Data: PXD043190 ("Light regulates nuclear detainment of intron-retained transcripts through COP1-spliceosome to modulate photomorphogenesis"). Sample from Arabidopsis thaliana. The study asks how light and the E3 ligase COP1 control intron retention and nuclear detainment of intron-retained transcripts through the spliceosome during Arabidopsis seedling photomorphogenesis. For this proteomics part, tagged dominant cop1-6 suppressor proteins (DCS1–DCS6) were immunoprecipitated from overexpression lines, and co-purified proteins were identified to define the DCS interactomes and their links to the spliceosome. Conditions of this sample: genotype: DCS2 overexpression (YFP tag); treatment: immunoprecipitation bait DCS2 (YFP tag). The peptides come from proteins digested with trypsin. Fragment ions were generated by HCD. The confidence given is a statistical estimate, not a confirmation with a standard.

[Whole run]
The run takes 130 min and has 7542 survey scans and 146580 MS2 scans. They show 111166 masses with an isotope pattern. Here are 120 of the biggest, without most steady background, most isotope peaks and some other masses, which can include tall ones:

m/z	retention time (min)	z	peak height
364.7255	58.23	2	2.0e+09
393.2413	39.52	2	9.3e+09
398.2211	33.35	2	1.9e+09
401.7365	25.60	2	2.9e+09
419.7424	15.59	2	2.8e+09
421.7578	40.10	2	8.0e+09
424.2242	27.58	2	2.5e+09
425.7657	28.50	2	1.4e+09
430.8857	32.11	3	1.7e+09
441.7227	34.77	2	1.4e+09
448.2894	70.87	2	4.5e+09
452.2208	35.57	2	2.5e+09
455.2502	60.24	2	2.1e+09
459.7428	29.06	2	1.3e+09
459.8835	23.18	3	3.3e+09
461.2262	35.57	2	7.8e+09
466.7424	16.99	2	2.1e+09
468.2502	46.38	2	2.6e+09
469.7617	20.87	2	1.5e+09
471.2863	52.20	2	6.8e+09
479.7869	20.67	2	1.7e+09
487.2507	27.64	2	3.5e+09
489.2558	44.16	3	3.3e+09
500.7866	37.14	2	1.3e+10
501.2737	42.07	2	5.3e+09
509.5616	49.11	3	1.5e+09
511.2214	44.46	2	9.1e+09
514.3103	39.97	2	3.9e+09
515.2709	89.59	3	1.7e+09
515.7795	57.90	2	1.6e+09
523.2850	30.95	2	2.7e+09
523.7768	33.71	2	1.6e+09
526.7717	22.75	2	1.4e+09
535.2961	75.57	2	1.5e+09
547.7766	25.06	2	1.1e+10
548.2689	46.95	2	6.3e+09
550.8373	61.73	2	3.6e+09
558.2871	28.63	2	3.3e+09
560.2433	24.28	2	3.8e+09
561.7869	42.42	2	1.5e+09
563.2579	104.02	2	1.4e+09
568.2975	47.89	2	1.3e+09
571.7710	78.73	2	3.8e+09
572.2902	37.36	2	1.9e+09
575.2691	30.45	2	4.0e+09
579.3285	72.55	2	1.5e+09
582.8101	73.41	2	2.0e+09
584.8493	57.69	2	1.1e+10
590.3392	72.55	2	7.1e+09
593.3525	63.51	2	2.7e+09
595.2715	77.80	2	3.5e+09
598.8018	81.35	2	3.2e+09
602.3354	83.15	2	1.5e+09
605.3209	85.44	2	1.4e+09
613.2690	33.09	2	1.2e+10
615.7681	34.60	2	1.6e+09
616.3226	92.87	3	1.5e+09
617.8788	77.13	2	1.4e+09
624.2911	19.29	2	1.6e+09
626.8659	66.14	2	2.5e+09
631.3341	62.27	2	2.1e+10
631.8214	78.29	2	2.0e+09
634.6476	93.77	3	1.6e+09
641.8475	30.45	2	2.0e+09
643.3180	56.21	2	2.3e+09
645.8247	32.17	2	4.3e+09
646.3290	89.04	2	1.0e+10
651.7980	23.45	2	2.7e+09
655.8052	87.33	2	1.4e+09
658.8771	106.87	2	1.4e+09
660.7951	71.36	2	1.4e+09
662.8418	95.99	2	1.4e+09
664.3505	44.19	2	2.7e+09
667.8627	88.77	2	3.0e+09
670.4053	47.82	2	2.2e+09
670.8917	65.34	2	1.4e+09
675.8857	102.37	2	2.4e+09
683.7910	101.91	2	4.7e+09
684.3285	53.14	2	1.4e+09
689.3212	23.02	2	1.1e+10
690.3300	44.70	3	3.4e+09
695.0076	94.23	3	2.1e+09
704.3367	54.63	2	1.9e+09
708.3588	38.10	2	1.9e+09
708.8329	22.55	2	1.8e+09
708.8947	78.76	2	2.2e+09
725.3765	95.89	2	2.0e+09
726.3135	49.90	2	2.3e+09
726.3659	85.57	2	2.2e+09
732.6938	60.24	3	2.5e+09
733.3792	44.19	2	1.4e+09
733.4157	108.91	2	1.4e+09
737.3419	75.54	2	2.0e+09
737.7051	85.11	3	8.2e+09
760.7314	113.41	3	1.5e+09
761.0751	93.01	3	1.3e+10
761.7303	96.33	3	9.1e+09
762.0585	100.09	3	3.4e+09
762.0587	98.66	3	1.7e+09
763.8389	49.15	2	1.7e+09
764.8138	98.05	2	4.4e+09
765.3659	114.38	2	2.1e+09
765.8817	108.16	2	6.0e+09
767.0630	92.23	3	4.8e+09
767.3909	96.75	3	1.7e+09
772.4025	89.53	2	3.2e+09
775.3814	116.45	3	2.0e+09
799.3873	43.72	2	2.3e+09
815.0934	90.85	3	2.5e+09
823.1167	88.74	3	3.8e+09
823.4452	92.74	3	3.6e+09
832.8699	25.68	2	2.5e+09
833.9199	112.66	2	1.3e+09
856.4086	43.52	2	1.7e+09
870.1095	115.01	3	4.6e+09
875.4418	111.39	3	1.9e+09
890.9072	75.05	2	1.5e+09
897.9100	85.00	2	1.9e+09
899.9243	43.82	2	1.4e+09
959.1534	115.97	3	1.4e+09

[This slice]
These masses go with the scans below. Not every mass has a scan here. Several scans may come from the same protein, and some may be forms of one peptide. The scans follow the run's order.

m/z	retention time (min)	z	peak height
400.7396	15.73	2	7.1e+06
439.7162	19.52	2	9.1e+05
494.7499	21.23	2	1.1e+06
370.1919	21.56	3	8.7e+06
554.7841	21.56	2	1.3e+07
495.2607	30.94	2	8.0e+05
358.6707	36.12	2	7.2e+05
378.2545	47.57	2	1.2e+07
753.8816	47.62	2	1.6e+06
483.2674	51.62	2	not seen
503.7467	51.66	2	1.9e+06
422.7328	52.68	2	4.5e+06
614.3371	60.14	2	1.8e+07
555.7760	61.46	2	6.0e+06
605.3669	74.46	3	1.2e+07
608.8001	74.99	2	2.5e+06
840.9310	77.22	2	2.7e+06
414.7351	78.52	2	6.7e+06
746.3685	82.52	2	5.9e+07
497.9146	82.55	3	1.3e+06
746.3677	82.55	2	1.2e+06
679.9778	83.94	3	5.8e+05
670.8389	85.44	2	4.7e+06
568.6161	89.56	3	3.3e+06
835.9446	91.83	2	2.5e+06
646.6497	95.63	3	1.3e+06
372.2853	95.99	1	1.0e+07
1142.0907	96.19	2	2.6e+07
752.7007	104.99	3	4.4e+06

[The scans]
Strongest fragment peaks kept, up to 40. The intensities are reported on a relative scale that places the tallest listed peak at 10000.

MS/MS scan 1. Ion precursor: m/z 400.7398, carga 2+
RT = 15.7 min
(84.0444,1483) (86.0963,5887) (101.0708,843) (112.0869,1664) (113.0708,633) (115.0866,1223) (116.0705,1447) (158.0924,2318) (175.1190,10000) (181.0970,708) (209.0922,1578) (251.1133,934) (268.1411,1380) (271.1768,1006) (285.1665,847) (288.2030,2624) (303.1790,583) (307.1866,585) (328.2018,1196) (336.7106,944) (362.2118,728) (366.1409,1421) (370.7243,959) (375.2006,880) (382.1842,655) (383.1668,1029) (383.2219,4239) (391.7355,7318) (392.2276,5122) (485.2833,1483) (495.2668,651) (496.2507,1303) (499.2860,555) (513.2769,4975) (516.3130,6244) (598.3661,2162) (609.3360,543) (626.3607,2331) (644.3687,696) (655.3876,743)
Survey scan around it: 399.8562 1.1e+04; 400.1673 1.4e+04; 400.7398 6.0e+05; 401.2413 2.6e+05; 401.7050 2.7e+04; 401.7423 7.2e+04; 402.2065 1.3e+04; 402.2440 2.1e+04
Likeliest peptide: RGADIIR
ID confidence: 90%
Other possibilities: -
Peak identities: 175.1190 is y1; 288.2030 is y2; 516.3130 is y4; 644.3687 is y6; 285.1665 is b3; 513.2769 is b5; 626.3607 is b6; 158.0924 is y1-NH3; 271.1768 is y2-NH3; 499.2860 is y4-NH3; 268.1411 is b3-NH3; 382.1842 is b4-H2O; 383.1668 is b4-NH3; 495.2668 is b5-H2O; 496.2507 is b5-NH3; 609.3360 is b6-NH3; 485.2833 is a5; 598.3661 is a6; 391.7355 is precursor-H2O^2; 392.2276 is precursor-NH3^2; 86.0963 is imm. L/I; 112.0869 is imm. R-NH3

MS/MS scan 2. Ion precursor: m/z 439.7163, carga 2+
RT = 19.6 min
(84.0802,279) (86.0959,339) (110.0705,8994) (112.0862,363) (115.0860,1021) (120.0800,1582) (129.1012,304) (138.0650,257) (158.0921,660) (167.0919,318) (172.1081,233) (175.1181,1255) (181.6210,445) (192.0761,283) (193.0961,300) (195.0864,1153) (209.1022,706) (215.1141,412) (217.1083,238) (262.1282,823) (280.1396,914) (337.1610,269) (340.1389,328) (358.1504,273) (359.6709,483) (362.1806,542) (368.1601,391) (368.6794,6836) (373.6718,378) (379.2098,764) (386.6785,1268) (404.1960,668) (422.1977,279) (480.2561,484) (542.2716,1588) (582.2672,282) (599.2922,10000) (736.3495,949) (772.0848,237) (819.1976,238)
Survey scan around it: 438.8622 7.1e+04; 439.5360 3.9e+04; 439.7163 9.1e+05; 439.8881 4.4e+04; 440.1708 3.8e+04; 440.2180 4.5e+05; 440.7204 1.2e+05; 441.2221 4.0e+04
Likeliest peptide: AAHGYFGR
ID confidence: 99%
Other possibilities: -
Peak identities: 175.1181 is y1; 379.2098 is y3; 542.2716 is y4; 599.2922 is y5; 736.3495 is y6; 368.6794 is y6^2; 404.1960 is y7^2; 280.1396 is b3; 337.1610 is b4; 158.0921 is y1-NH3; 215.1141 is y2-NH3; 362.1806 is y3-NH3; 582.2672 is y5-NH3; 262.1282 is b3-H2O; 115.0860 is a2; 167.0919 is internal HG-CO; 195.0864 is internal HG; 209.1022 is internal AH; 358.1504 is internal HGY; 368.1601 is internal GYF; 110.0705 is imm. H; 112.0862 is imm. R-NH3; 120.0800 is imm. F

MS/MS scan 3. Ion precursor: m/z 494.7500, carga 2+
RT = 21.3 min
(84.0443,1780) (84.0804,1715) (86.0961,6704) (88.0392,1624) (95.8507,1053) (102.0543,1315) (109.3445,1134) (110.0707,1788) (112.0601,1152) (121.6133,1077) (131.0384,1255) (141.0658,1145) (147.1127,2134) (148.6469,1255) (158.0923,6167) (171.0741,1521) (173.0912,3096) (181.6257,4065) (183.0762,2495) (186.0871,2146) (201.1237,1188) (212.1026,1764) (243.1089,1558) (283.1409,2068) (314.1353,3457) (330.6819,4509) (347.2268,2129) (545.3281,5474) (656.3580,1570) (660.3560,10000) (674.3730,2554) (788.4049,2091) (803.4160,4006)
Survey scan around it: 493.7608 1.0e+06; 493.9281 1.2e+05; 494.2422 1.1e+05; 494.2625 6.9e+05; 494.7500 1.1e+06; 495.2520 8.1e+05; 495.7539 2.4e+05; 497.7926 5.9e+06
Likeliest peptide: NAEEPTSLK
ID confidence: 99%
Other possibilities: -
Peak identities: 147.1127 is y1; 347.2268 is y3; 545.3281 is y5; 674.3730 is y6; 803.4160 is y7; 186.0871 is b2; 656.3580 is y6-H2O; 158.0923 is a2; 84.0443 is imm. E-H2O; 84.0804 is imm. K-NH3; 86.0961 is imm. L/I; 102.0543 is imm. E

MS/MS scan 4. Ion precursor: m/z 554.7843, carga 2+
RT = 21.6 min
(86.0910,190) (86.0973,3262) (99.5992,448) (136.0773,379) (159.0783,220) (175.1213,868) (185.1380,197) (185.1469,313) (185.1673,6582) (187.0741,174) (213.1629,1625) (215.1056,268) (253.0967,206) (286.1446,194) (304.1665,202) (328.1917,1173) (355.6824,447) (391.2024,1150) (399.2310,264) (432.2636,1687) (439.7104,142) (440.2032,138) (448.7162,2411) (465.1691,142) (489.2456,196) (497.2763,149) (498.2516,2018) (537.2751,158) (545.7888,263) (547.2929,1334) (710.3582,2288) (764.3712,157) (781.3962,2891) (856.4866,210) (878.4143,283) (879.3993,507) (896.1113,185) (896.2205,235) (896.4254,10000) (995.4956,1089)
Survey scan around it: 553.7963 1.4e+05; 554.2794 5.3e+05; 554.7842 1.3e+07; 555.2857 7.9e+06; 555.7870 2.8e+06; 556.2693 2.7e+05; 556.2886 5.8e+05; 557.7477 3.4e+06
Likeliest peptide: LVDAYDKER
ID confidence: 99%
Other possibilities: -
Peak identities: 175.1213 is y1; 304.1665 is y2; 432.2636 is y3; 547.2929 is y4; 710.3582 is y5; 355.6824 is y5^2; 781.3962 is y6; 391.2024 is y6^2; 896.4254 is y7; 448.7162 is y7^2; 995.4956 is y8; 498.2516 is y8^2; 213.1629 is b2; 328.1917 is b3; 399.2310 is b4; 764.3712 is y6-NH3; 878.4143 is y7-H2O; 879.3993 is y7-NH3; 439.7104 is y7-H2O^2; 440.2032 is y7-NH3^2; 489.2456 is y8-H2O^2; 185.1673 is a2; 545.7888 is precursor-H2O^2; 159.0783 is internal DA-CO; 187.0741 is internal DA; 215.1056 is internal VD; 286.1446 is internal VDA; 465.1691 is internal DAYD; 86.0973 is imm. L/I; 136.0773 is imm. Y

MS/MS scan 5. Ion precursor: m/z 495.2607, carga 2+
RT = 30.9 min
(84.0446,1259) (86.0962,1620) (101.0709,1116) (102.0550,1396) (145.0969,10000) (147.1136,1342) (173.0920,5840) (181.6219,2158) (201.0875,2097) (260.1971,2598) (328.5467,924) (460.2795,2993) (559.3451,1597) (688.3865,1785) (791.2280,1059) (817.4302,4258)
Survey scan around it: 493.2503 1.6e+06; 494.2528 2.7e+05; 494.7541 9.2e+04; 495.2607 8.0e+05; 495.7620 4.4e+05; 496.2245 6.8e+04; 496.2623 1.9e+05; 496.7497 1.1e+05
Likeliest peptide: TAEEVAELK
ID confidence: 99%
Other possibilities: -
Peak identities: 147.1136 is y1; 260.1971 is y2; 460.2795 is y4; 559.3451 is y5; 688.3865 is y6; 817.4302 is y7; 173.0920 is b2; 145.0969 is a2; 201.0875 is internal AE; 84.0446 is imm. E-H2O; 86.0962 is imm. L/I; 102.0550 is imm. E

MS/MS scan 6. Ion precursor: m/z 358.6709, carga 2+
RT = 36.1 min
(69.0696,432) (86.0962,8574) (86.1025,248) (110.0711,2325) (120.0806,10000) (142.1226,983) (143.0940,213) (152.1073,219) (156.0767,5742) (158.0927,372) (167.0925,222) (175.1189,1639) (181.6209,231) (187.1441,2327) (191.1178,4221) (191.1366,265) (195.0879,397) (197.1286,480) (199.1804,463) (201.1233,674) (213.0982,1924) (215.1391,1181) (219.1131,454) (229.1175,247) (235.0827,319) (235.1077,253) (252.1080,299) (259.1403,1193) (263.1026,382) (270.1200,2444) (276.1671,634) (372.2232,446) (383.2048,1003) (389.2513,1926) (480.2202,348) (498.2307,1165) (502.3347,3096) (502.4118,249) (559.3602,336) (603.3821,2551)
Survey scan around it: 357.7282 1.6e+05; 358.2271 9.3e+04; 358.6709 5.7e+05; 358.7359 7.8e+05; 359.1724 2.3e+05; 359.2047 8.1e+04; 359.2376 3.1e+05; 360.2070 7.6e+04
Likeliest peptide: AFDLGGH
ID confidence: 98%
Other possibilities: -
Peak identities: 156.0767 is y1; 213.0982 is y2; 270.1200 is y3; 383.2048 is y4; 498.2307 is y5; 219.1131 is b2; 195.0879 is y2-H2O; 252.1080 is y3-H2O; 480.2202 is y5-H2O; 191.1178 is a2; 201.1233 is internal DL-CO; 229.1175 is internal DL; 235.1077 is internal FD-CO; 263.1026 is internal FD; 86.0962 is imm. L/I; 110.0711 is imm. H; 120.0806 is imm. F

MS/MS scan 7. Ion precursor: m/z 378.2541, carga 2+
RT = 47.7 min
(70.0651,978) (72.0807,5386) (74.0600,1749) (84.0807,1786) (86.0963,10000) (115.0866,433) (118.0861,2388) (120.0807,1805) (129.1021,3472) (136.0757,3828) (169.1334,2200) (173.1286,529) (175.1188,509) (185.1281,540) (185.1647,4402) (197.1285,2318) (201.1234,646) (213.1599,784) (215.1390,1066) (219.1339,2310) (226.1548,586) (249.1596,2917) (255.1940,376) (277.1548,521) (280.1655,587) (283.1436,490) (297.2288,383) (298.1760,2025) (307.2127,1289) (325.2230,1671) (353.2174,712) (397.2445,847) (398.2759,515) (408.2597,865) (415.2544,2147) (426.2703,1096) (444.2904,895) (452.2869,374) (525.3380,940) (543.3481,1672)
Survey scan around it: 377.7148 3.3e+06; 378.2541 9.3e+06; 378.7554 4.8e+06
Likeliest peptide: LVKPVSL
ID confidence: 85%
Other possibilities: -
Peak identities: 219.1339 is y2; 415.2544 is y4; 543.3481 is y5; 213.1599 is b2; 201.1234 is y2-H2O; 397.2445 is y4-H2O; 525.3380 is y5-H2O; 185.1647 is a2; 169.1334 is internal PV-CO; 197.1285 is internal PV; 226.1548 is internal KP; 325.2230 is internal VKP; 70.0651 is imm. P; 72.0807 is imm. V; 84.0807 is imm. K-NH3; 86.0963 is imm. L/I

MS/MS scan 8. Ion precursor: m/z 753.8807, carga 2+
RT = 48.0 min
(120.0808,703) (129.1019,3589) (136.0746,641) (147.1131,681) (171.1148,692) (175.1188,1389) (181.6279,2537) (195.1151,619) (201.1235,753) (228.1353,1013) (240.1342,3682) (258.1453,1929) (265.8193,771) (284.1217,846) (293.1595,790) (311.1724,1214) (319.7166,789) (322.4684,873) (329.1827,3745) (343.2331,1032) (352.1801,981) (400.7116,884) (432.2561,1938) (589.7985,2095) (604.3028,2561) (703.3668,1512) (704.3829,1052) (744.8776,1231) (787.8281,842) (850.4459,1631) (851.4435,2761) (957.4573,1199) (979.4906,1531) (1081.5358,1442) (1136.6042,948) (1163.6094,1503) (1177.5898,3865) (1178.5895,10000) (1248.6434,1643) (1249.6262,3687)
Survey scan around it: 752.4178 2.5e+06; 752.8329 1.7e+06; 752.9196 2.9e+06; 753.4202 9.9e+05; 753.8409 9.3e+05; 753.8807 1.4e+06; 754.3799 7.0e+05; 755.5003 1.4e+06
Likeliest peptide: EKAPTEFVGDVSAR via the M+1 peak
ID confidence: 99%
Other possibilities: -
Peak identities: 175.1188 is y1; 432.2561 is y4; 604.3028 is y6; 703.3668 is y7; 850.4459 is y8; 979.4906 is y9; 1177.5898 is y11; 1248.6434 is y12; 258.1453 is b2; 329.1827 is b3; 240.1342 is b2-H2O; 311.1724 is b3-H2O; 744.8776 is precursor-NH3^2; 120.0808 is imm. F; 851.4435 is y8 M+1; 1178.5895 is y11 M+1

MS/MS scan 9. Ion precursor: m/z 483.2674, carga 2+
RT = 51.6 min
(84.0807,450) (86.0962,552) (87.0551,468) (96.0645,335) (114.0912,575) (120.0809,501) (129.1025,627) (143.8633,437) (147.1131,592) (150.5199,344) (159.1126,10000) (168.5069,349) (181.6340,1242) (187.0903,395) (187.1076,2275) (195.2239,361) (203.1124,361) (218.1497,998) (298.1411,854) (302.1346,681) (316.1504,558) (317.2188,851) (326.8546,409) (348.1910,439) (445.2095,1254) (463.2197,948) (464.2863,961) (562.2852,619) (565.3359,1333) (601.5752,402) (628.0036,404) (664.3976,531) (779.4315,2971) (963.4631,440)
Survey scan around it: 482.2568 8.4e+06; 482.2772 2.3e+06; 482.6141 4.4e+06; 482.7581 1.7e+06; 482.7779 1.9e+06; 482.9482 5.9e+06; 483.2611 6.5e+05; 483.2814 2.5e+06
Likeliest peptide: SVDVTFVAK
ID confidence: 99%
Other possibilities: -
Peak identities: 147.1131 is y1; 218.1497 is y2; 317.2188 is y3; 464.2863 is y4; 565.3359 is y5; 664.3976 is y6; 779.4315 is y7; 187.1076 is b2; 302.1346 is b3; 129.1025 is y1-H2O; 159.1126 is a2; 298.1411 is internal DVT-H2O; 316.1504 is internal DVT; 348.1910 is internal VTF; 463.2197 is internal DVTF; 84.0807 is imm. K-NH3; 120.0809 is imm. F

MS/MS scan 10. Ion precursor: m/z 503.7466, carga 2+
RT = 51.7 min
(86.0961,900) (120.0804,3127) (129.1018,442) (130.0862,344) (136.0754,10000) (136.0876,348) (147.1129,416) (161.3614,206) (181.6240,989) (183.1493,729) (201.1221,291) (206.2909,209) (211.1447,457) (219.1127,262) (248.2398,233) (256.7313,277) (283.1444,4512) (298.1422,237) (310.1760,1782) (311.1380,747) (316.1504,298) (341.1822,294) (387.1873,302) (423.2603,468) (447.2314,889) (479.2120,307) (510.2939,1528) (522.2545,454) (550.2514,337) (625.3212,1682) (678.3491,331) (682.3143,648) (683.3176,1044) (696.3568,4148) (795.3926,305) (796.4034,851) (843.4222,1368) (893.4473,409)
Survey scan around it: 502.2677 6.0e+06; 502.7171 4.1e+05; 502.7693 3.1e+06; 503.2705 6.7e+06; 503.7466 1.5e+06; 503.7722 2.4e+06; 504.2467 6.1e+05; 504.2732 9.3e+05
Likeliest peptide: FYSGELYK
ID confidence: 95%
Other possibilities: -
Peak identities: 147.1129 is y1; 310.1760 is y2; 423.2603 is y3; 696.3568 is y6; 311.1380 is b2; 129.1018 is y1-H2O; 130.0862 is y1-NH3; 678.3491 is y6-H2O; 283.1444 is a2; 387.1873 is internal SGEL; 86.0961 is imm. L/I; 120.0804 is imm. F; 136.0754 is imm. Y

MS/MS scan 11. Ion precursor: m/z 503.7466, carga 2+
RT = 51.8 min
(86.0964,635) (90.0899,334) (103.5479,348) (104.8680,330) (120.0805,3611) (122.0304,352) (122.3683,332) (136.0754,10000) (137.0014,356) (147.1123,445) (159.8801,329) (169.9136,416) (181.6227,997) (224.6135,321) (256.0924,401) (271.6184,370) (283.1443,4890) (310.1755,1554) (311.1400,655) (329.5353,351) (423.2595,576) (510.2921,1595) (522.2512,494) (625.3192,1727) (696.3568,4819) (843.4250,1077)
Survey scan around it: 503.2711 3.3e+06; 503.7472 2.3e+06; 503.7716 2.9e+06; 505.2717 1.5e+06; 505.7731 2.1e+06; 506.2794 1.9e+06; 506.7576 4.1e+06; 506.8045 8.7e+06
The same precursor as scan 10 and at about the same time. The peaks in common include that scan's b2, y1, y2, y3 and y6.
Likeliest peptide: FYSGELYK
ID confidence: 95%
Other possibilities: -
Peak identities: 147.1123 is y1; 310.1755 is y2; 423.2595 is y3; 696.3568 is y6; 311.1400 is b2; 283.1443 is a2; 86.0964 is imm. L/I; 120.0805 is imm. F; 136.0754 is imm. Y

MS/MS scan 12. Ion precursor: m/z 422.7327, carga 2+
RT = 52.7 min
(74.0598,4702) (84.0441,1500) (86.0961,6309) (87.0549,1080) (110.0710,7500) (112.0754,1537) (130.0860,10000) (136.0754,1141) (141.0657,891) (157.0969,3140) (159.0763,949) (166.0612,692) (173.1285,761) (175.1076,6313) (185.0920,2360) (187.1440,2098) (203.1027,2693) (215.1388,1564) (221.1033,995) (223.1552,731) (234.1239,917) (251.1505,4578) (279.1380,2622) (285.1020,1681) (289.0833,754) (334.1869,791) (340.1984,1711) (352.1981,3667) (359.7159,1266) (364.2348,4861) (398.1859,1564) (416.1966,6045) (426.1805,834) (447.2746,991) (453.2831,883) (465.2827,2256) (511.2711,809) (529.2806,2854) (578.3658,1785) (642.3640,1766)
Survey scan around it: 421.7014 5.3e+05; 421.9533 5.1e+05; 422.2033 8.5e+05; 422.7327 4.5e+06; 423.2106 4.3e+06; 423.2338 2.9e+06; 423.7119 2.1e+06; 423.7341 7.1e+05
Likeliest peptide: TTLLHM[Oxidation]L
ID confidence: 98%
Other possibilities: -
Peak identities: 279.1380 is y2; 416.1966 is y3; 529.2806 is y4; 642.3640 is y5; 203.1027 is b2; 215.1388 is y2-CH4SO; 352.1981 is y3-CH4SO; 398.1859 is y3-H2O; 465.2827 is y4-CH4SO; 511.2711 is y4-H2O; 578.3658 is y5-CH4SO; 185.0920 is b2-H2O; 74.0598 is a1; 175.1076 is a2; 223.1552 is internal LH-CO; 251.1505 is internal LH; 285.1020 is internal HM[Oxidation]; 364.2348 is internal LLH; 86.0961 is imm. L/I; 110.0710 is imm. H

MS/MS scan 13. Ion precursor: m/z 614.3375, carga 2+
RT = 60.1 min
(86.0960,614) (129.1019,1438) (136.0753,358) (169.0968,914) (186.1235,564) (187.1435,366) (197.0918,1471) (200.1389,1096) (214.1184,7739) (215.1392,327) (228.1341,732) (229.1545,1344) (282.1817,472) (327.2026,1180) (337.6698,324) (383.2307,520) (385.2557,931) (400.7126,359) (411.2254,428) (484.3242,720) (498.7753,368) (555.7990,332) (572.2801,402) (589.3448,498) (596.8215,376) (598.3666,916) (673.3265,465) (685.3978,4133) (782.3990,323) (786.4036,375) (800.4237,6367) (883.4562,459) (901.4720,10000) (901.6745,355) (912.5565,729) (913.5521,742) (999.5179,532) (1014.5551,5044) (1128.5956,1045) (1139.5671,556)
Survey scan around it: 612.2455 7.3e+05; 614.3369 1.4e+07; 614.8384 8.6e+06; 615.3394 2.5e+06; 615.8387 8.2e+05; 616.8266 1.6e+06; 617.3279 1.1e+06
Likeliest peptide: VNLTDSNVRPL
ID confidence: 99%
Other possibilities: -
Peak identities: 229.1545 is y2; 385.2557 is y3; 484.3242 is y4; 598.3666 is y5; 685.3978 is y6; 800.4237 is y7; 400.7126 is y7^2; 901.4720 is y8; 1014.5551 is y9; 1128.5956 is y10; 214.1184 is b2; 327.2026 is b3; 999.5179 is b9; 883.4562 is y8-H2O; 498.7753 is y9-H2O^2; 555.7990 is y10-H2O^2; 197.0918 is b2-NH3; 411.2254 is b4-NH3; 186.1235 is a2; 187.1435 is internal LT-CO; 200.1389 is internal NL-CO; 215.1392 is internal LT; 228.1341 is internal NL; 86.0960 is imm. L/I

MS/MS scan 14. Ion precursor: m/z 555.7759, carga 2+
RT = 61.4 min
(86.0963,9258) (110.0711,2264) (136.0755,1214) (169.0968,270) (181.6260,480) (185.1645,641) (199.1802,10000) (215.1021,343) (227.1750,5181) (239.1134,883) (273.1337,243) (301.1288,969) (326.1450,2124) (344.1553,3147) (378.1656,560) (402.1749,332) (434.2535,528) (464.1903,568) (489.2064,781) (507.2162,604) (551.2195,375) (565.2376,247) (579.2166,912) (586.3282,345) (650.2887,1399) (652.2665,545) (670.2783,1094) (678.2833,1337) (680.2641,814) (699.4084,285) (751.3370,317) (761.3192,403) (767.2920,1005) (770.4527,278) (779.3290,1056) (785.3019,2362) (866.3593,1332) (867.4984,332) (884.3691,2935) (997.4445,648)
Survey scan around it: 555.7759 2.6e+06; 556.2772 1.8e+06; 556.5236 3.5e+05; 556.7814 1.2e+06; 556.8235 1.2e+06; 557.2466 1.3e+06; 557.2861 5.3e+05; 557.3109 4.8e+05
Likeliest peptide: LLVDYYHTS
ID confidence: 99%
Other possibilities: -
Peak identities: 344.1553 is y3; 507.2162 is y4; 670.2783 is y5; 785.3019 is y6; 884.3691 is y7; 997.4445 is y8; 227.1750 is b2; 326.1450 is y3-H2O; 489.2064 is y4-H2O; 652.2665 is y5-H2O; 767.2920 is y6-H2O; 866.3593 is y7-H2O; 586.3282 is b5-H2O; 199.1802 is a2; 215.1021 is internal VD; 239.1134 is internal HT; 273.1337 is internal YH-CO; 301.1288 is internal YH; 378.1656 is internal VDY; 402.1749 is internal YHT; 464.1903 is internal YYH; 565.2376 is internal YYHT; 579.2166 is internal DYYH; 86.0963 is imm. L/I; 110.0711 is imm. H; 136.0755 is imm. Y

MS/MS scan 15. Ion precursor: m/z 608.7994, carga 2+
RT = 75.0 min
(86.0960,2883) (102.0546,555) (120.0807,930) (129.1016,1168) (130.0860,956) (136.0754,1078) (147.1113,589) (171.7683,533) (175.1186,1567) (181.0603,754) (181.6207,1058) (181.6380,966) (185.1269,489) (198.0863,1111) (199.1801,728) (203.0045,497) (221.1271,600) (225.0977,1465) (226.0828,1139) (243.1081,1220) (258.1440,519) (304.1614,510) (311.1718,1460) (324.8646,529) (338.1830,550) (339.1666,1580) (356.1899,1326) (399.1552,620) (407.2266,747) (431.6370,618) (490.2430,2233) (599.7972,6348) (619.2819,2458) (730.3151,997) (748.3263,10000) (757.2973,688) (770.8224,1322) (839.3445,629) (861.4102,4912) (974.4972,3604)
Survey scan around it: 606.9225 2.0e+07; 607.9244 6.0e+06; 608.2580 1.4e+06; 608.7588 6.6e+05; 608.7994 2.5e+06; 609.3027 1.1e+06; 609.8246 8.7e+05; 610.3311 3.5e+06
Likeliest peptide: QNLIEEWER
ID confidence: 99%
Other possibilities: -
Peak identities: 175.1186 is y1; 304.1614 is y2; 490.2430 is y3; 619.2819 is y4; 748.3263 is y5; 861.4102 is y6; 974.4972 is y7; 243.1081 is b2; 356.1899 is b3; 730.3151 is y5-H2O; 225.0977 is b2-H2O; 226.0828 is b2-NH3; 338.1830 is b3-H2O; 339.1666 is b3-NH3; 599.7972 is precursor-H2O^2; 86.0960 is imm. L/I; 102.0546 is imm. E

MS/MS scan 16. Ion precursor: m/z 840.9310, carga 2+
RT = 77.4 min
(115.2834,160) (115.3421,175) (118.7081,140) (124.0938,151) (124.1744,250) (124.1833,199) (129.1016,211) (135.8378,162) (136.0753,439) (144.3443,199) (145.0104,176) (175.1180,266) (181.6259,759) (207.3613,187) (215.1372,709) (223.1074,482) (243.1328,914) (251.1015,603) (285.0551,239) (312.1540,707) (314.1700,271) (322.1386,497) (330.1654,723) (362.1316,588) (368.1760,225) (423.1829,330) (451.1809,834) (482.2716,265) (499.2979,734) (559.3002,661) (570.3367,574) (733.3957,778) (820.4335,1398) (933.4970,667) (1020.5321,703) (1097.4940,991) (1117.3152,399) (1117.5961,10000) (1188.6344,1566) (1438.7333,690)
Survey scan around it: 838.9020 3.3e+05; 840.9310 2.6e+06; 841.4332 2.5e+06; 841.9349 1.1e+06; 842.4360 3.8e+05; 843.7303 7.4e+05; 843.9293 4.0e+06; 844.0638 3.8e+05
Likeliest peptide: IESYAPSLSYAPVGAR
ID confidence: 99%
Other possibilities: -
Peak identities: 175.1180 is y1; 499.2979 is y5; 570.3367 is y6; 733.3957 is y7; 820.4335 is y8; 1020.5321 is y10; 1117.5961 is y11; 559.3002 is y11^2; 1188.6344 is y12; 1438.7333 is y14; 243.1328 is b2; 330.1654 is b3; 482.2716 is y5-NH3; 312.1540 is b3-H2O; 215.1372 is a2; 223.1074 is internal SY-CO; 251.1015 is internal SY; 322.1386 is internal SYA; 451.1809 is internal ESYA; 136.0753 is imm. Y

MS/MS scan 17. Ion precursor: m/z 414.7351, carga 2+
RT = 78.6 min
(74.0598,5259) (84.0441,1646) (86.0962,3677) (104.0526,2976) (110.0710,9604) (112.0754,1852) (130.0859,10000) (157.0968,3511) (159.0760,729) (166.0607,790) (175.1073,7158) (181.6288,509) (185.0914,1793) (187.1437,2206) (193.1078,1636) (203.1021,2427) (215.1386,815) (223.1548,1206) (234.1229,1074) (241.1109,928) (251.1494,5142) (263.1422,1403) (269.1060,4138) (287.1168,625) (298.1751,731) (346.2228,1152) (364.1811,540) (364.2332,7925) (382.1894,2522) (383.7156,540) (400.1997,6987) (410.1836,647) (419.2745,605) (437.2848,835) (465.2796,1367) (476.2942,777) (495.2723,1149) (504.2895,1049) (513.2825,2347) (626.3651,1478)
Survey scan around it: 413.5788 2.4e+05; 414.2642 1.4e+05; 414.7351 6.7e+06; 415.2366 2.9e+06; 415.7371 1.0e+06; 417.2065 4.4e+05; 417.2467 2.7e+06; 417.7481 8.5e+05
Against scan 12, this peptide measures about 16.00 Da lighter. Recurring here: that scan's b2. Moved by the same mass: scan 12's y2 to 263.1422, y3 to 400.1997, y4 to 513.2825, y5 to 626.3651.
Likeliest peptide: TTLLHML
ID confidence: 95%
Other possibilities: -
Peak identities: 263.1422 is y2; 400.1997 is y3; 513.2825 is y4; 626.3651 is y5; 203.1021 is b2; 382.1894 is y3-H2O; 495.2723 is y4-H2O; 185.0914 is b2-H2O; 298.1751 is b3-H2O; 74.0598 is a1; 175.1073 is a2; 187.1437 is internal TL-CO; 215.1386 is internal TL; 223.1548 is internal LH-CO; 241.1109 is internal HM-CO; 251.1494 is internal LH; 269.1060 is internal HM; 364.2332 is internal LLH; 465.2796 is internal TLLH; 86.0962 is imm. L/I; 104.0526 is imm. M; 110.0710 is imm. H

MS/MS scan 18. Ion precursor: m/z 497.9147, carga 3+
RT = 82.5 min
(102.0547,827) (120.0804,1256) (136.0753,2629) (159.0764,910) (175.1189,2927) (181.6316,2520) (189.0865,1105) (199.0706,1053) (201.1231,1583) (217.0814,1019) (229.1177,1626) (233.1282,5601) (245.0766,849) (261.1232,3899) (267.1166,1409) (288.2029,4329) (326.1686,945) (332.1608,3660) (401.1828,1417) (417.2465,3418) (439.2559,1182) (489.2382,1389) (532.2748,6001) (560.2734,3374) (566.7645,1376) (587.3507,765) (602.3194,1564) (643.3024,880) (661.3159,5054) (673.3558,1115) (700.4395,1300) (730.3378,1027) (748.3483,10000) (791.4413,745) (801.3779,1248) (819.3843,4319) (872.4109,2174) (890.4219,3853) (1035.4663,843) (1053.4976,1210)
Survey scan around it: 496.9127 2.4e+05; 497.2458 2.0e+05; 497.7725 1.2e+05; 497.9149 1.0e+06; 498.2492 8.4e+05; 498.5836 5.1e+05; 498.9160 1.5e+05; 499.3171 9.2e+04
Likeliest peptide: IDIPYAASEDELR
ID confidence: 98%
Other possibilities: -
Peak identities: 175.1189 is y1; 288.2029 is y2; 417.2465 is y3; 532.2748 is y4; 661.3159 is y5; 748.3483 is y6; 819.3843 is y7; 890.4219 is y8; 229.1177 is b2; 439.2559 is b4; 602.3194 is b5; 673.3558 is b6; 643.3024 is y5-H2O; 730.3378 is y6-H2O; 801.3779 is y7-H2O; 872.4109 is y8-H2O; 1035.4663 is y9-H2O; 566.7645 is y10-H2O^2; 201.1231 is a2; 159.0764 is internal AS; 189.0865 is internal SE-CO; 199.0706 is internal SE-H2O; 217.0814 is internal SE; 233.1282 is internal PY-CO; 245.0766 is internal ED; 261.1232 is internal PY; 326.1686 is internal DIP; 332.1608 is internal PYA; 489.2382 is internal DIPY; 102.0547 is imm. E; 136.0753 is imm. Y

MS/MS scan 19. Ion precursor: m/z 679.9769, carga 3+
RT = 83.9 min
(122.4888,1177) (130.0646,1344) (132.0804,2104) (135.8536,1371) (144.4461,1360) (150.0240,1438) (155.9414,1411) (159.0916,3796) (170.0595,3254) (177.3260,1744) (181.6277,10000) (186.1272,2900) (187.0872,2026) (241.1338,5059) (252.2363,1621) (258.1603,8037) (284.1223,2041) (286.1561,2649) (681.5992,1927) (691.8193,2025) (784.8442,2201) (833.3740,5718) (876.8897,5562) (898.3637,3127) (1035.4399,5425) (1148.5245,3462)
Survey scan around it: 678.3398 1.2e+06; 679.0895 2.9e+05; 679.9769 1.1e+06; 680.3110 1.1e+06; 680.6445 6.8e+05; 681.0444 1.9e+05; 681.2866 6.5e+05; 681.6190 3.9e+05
Likeliest peptide: WVSPADAYLHDEEFSGSK
ID confidence: 90%
Other possibilities: -
Peak identities: 1035.4399 is y9; 1148.5245 is y10; 691.8193 is y12^2; 784.8442 is y14^2; 833.3740 is y15^2; 876.8897 is y16^2; 286.1561 is b2; 258.1603 is a2; 284.1223 is internal PAD; 159.0916 is imm. W

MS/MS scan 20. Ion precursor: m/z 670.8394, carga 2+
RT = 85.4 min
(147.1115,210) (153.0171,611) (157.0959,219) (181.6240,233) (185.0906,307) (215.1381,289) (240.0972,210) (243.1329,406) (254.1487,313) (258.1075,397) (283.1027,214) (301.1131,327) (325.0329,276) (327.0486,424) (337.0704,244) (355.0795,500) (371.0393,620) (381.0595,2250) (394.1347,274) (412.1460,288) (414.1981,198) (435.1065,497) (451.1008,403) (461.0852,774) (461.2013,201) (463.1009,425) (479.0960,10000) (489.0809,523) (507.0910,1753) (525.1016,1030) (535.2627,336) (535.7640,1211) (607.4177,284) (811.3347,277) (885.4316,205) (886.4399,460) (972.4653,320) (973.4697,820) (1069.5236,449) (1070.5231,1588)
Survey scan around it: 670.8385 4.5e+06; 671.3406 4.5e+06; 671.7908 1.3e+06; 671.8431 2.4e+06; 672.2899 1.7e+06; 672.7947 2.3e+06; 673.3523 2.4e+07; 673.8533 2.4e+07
Likeliest peptide: ASIPSFEDAYLK
ID confidence: 90%
Other possibilities: -
Peak identities: 147.1115 is y1; 885.4316 is y7; 972.4653 is y8; 1069.5236 is y9; 535.2627 is y9^2; 254.1487 is b3-H2O

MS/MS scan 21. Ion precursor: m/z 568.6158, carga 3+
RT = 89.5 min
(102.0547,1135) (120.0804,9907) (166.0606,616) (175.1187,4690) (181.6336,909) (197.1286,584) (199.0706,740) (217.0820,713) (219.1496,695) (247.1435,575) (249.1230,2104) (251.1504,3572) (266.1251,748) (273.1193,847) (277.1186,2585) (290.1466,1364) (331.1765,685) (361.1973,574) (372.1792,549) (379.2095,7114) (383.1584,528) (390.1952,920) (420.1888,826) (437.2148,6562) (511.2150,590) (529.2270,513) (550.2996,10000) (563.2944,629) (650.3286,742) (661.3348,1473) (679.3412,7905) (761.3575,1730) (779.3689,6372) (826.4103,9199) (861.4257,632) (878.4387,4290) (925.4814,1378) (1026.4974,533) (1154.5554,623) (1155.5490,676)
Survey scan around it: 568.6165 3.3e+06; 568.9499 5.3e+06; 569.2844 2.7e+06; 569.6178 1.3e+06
Likeliest peptide: IHQPSSEVFELFDR
ID confidence: 99%
Other possibilities: -
Peak identities: 175.1187 is y1; 290.1466 is y2; 437.2148 is y3; 550.2996 is y4; 679.3412 is y5; 826.4103 is y6; 925.4814 is y7; 251.1504 is b2; 379.2095 is b3; 563.2944 is b5; 650.3286 is b6; 779.3689 is b7; 878.4387 is b8; 1154.5554 is b10; 273.1193 is y2-NH3; 420.1888 is y3-NH3; 661.3348 is y5-H2O; 361.1973 is b3-H2O; 761.3575 is b7-H2O; 199.0706 is internal SE-H2O; 217.0820 is internal SE; 219.1496 is internal VF-CO; 247.1435 is internal VF; 249.1230 is internal FE-CO; 266.1251 is internal HQ; 277.1186 is internal FE; 102.0547 is imm. E; 120.0804 is imm. F; 1155.5490 is b10 M+1

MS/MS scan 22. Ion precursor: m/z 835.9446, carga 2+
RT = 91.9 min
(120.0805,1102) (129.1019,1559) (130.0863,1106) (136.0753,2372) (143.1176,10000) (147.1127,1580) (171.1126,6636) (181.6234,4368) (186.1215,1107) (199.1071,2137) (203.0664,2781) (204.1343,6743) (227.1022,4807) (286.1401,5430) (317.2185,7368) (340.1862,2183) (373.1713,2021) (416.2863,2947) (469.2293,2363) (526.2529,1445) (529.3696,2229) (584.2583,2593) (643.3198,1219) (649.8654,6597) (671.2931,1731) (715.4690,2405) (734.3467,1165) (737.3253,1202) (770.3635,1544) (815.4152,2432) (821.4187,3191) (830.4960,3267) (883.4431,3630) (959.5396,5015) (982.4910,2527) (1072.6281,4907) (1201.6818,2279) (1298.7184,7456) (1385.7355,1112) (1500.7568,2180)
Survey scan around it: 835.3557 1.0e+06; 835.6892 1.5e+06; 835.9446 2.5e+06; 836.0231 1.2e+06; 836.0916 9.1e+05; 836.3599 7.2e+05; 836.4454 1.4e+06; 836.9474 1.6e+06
Likeliest peptide: AVDSPELEDSVLVIGK
ID confidence: 99%
Other possibilities: -
Peak identities: 147.1127 is y1; 204.1343 is y2; 317.2185 is y3; 416.2863 is y4; 529.3696 is y5; 715.4690 is y7; 830.4960 is y8; 959.5396 is y9; 1072.6281 is y10; 1298.7184 is y12; 649.8654 is y12^2; 171.1126 is b2; 286.1401 is b3; 373.1713 is b4; 129.1019 is y1-H2O; 130.0863 is y1-NH3; 186.1215 is y2-H2O; 143.1176 is a2; 199.1071 is internal PE-CO; 203.0664 is internal DS; 227.1022 is internal PE; 340.1862 is internal PEL; 469.2293 is internal PELE; 584.2583 is internal PELED

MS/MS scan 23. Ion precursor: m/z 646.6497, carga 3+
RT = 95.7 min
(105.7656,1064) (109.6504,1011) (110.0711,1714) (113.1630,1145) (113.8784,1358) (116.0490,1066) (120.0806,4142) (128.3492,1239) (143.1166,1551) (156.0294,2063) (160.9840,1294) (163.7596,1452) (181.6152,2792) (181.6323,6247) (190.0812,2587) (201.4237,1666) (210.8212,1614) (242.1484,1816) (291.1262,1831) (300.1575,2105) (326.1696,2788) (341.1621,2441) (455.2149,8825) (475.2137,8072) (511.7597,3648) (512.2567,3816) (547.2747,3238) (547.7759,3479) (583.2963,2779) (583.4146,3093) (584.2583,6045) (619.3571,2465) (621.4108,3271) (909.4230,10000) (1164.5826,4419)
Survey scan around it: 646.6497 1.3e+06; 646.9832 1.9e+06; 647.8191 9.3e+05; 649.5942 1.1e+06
Likeliest peptide: NAHNFPLDLAAVEAPSTNG
ID confidence: 99%
Other possibilities: -
Peak identities: 190.0812 is y2; 291.1262 is y3; 475.2137 is y5; 584.2583 is b5; 341.1621 is b6^2; 909.4230 is b8; 455.2149 is b8^2; 511.7597 is b9^2; 547.2747 is b10^2; 1164.5826 is b11; 242.1484 is internal AAV; 300.1575 is internal DLA; 326.1696 is internal PLD; 110.0711 is imm. H; 120.0806 is imm. F; 512.2567 is b9^2 M+1; 547.7759 is b10^2 M+1

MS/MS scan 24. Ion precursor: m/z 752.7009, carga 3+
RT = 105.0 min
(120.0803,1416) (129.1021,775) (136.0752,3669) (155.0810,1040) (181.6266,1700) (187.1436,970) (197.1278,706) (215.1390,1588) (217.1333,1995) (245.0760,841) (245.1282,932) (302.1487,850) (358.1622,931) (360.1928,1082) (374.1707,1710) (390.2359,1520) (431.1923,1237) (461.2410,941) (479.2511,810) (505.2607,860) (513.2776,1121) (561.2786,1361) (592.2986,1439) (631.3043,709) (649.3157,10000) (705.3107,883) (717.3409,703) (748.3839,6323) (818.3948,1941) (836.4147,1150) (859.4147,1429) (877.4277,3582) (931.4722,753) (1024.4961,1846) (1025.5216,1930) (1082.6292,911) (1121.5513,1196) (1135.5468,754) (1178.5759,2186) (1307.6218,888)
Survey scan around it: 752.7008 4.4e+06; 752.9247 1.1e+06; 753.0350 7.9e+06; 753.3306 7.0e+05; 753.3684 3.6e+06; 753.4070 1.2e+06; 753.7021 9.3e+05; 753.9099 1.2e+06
Likeliest peptide: LTYTLDEIEGPFEVGSDGSVK
ID confidence: 99%
Other possibilities: -
Peak identities: 390.2359 is y4; 505.2607 is y5; 592.2986 is y6; 649.3157 is y7; 748.3839 is y8; 877.4277 is y9; 1024.4961 is y10; 1121.5513 is y11; 561.2786 is y11^2; 1178.5759 is y12; 1307.6218 is y13; 215.1390 is b2; 479.2511 is b4; 836.4147 is b7; 1135.5468 is b10; 129.1021 is y1-H2O; 631.3043 is y7-H2O; 859.4147 is y9-H2O; 197.1278 is b2-H2O; 360.1928 is b3-H2O; 461.2410 is b4-H2O; 818.3948 is b7-H2O; 931.4722 is b8-H2O; 187.1436 is a2; 155.0810 is internal GP; 217.1333 is internal PF-CO; 245.0760 is internal DE; 245.1282 is internal PF; 302.1487 is internal GPF; 358.1622 is internal LDE; 374.1707 is internal PFE; 431.1923 is internal EGPF; 120.0803 is imm. F; 136.0752 is imm. Y

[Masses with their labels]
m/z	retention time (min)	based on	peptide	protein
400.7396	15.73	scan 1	RGADIIR	SKI2
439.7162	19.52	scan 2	AAHGYFGR	psbA
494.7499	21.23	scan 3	NAEEPTSLK	GATC
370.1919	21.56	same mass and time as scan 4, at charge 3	LVDAYDKER	SAR1A (or a close relative)
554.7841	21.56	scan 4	LVDAYDKER	SAR1A (or a close relative)
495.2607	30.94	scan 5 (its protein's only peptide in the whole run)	TAEEVAELK	PMD1 (rests on one peptide)
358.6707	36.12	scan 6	AFDLGGH	SAR1A (or a close relative)
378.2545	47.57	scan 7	LVKPVSL	ALDH10A9
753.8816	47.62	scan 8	EKAPTEFVGDVSAR via the M+1 peak	ABCG11
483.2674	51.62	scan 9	SVDVTFVAK	hypothetical protein (A0A7G2FGH9)
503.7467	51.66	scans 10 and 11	FYSGELYK	SKI2
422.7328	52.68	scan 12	TTLLHM[Oxidation]L	SAR1A (or a close relative)
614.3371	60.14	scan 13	VNLTDSNVRPL	SAR1A
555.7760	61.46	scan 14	LLVDYYHTS	ABCG11
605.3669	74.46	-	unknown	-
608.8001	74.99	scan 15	QNLIEEWER	CYP26-2
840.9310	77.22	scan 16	IESYAPSLSYAPVGAR	FLU
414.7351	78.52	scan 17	TTLLHML	SAR1A (or a close relative)
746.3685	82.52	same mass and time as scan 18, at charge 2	IDIPYAASEDELR	SAR1A (or a close relative)
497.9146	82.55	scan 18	IDIPYAASEDELR	SAR1A (or a close relative)
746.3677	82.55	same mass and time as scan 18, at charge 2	IDIPYAASEDELR	SAR1A (or a close relative)
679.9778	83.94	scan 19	WVSPADAYLHDEEFSGSK	hypothetical protein (A0A7G2FGH9)
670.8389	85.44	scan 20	ASIPSFEDAYLK	GATC
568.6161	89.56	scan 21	IHQPSSEVFELFDR	ABCG11
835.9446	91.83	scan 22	AVDSPELEDSVLVIGK	CYP26-2
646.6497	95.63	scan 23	NAHNFPLDLAAVEAPSTNG	psbA
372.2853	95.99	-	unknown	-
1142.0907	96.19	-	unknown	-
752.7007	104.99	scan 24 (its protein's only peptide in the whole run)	LTYTLDEIEGPFEVGSDGSVK	PSBO2 (rests on one peptide)

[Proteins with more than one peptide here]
- Scans 1, 10 and 11: 2 peptides of DExH-box ATP-dependent RNA helicase DExH11 (SKI2, F4JAA5). These scans cover residues 458-464 and 541-548 of its 1347 residues.
- Scans 2 and 23: 2 peptides of Photosystem II protein D1 (psbA, P83755). These scans cover residues 250-257 and 335-353 of its 353 residues.
- Scans 3 and 20: 2 peptides of Glutamyl-tRNA(Gln) amidotransferase subunit C, chloroplastic/mitochondrial (GATC, A0A7G2F5J0). These scans cover residues 161-169 and 871-882 of its 890 residues.
- Scans 4, 6, 12, 13, 17 and 18: 5 peptides of Small COPII coat GTPase SAR1A (SAR1A, O04834). These scans cover residues 34-40, 68-74, 94-102, 131-143 and 158-168 of its 193 residues. 4 of the peptides could also come from a close relative.
- Scans 8, 14 and 21: 3 peptides of ABC transporter G family member 11 (ABCG11, Q8RXN0). These scans cover residues 36-49, 249-262 and 342-350 of its 703 residues.
- Scans 9 and 19: 2 peptides of hypothetical protein (AT9943_LOCUS19843, A0A7G2FGH9). These scans cover residues 501-518 and 4391-4399 of its 4732 residues.
- Scans 15 and 22: 2 peptides of Peptidyl-prolyl cis-trans isomerase CYP26-2, chloroplastic (CYP26-2, F4HTT6). These scans cover residues 172-180 and 238-253 of its 317 residues.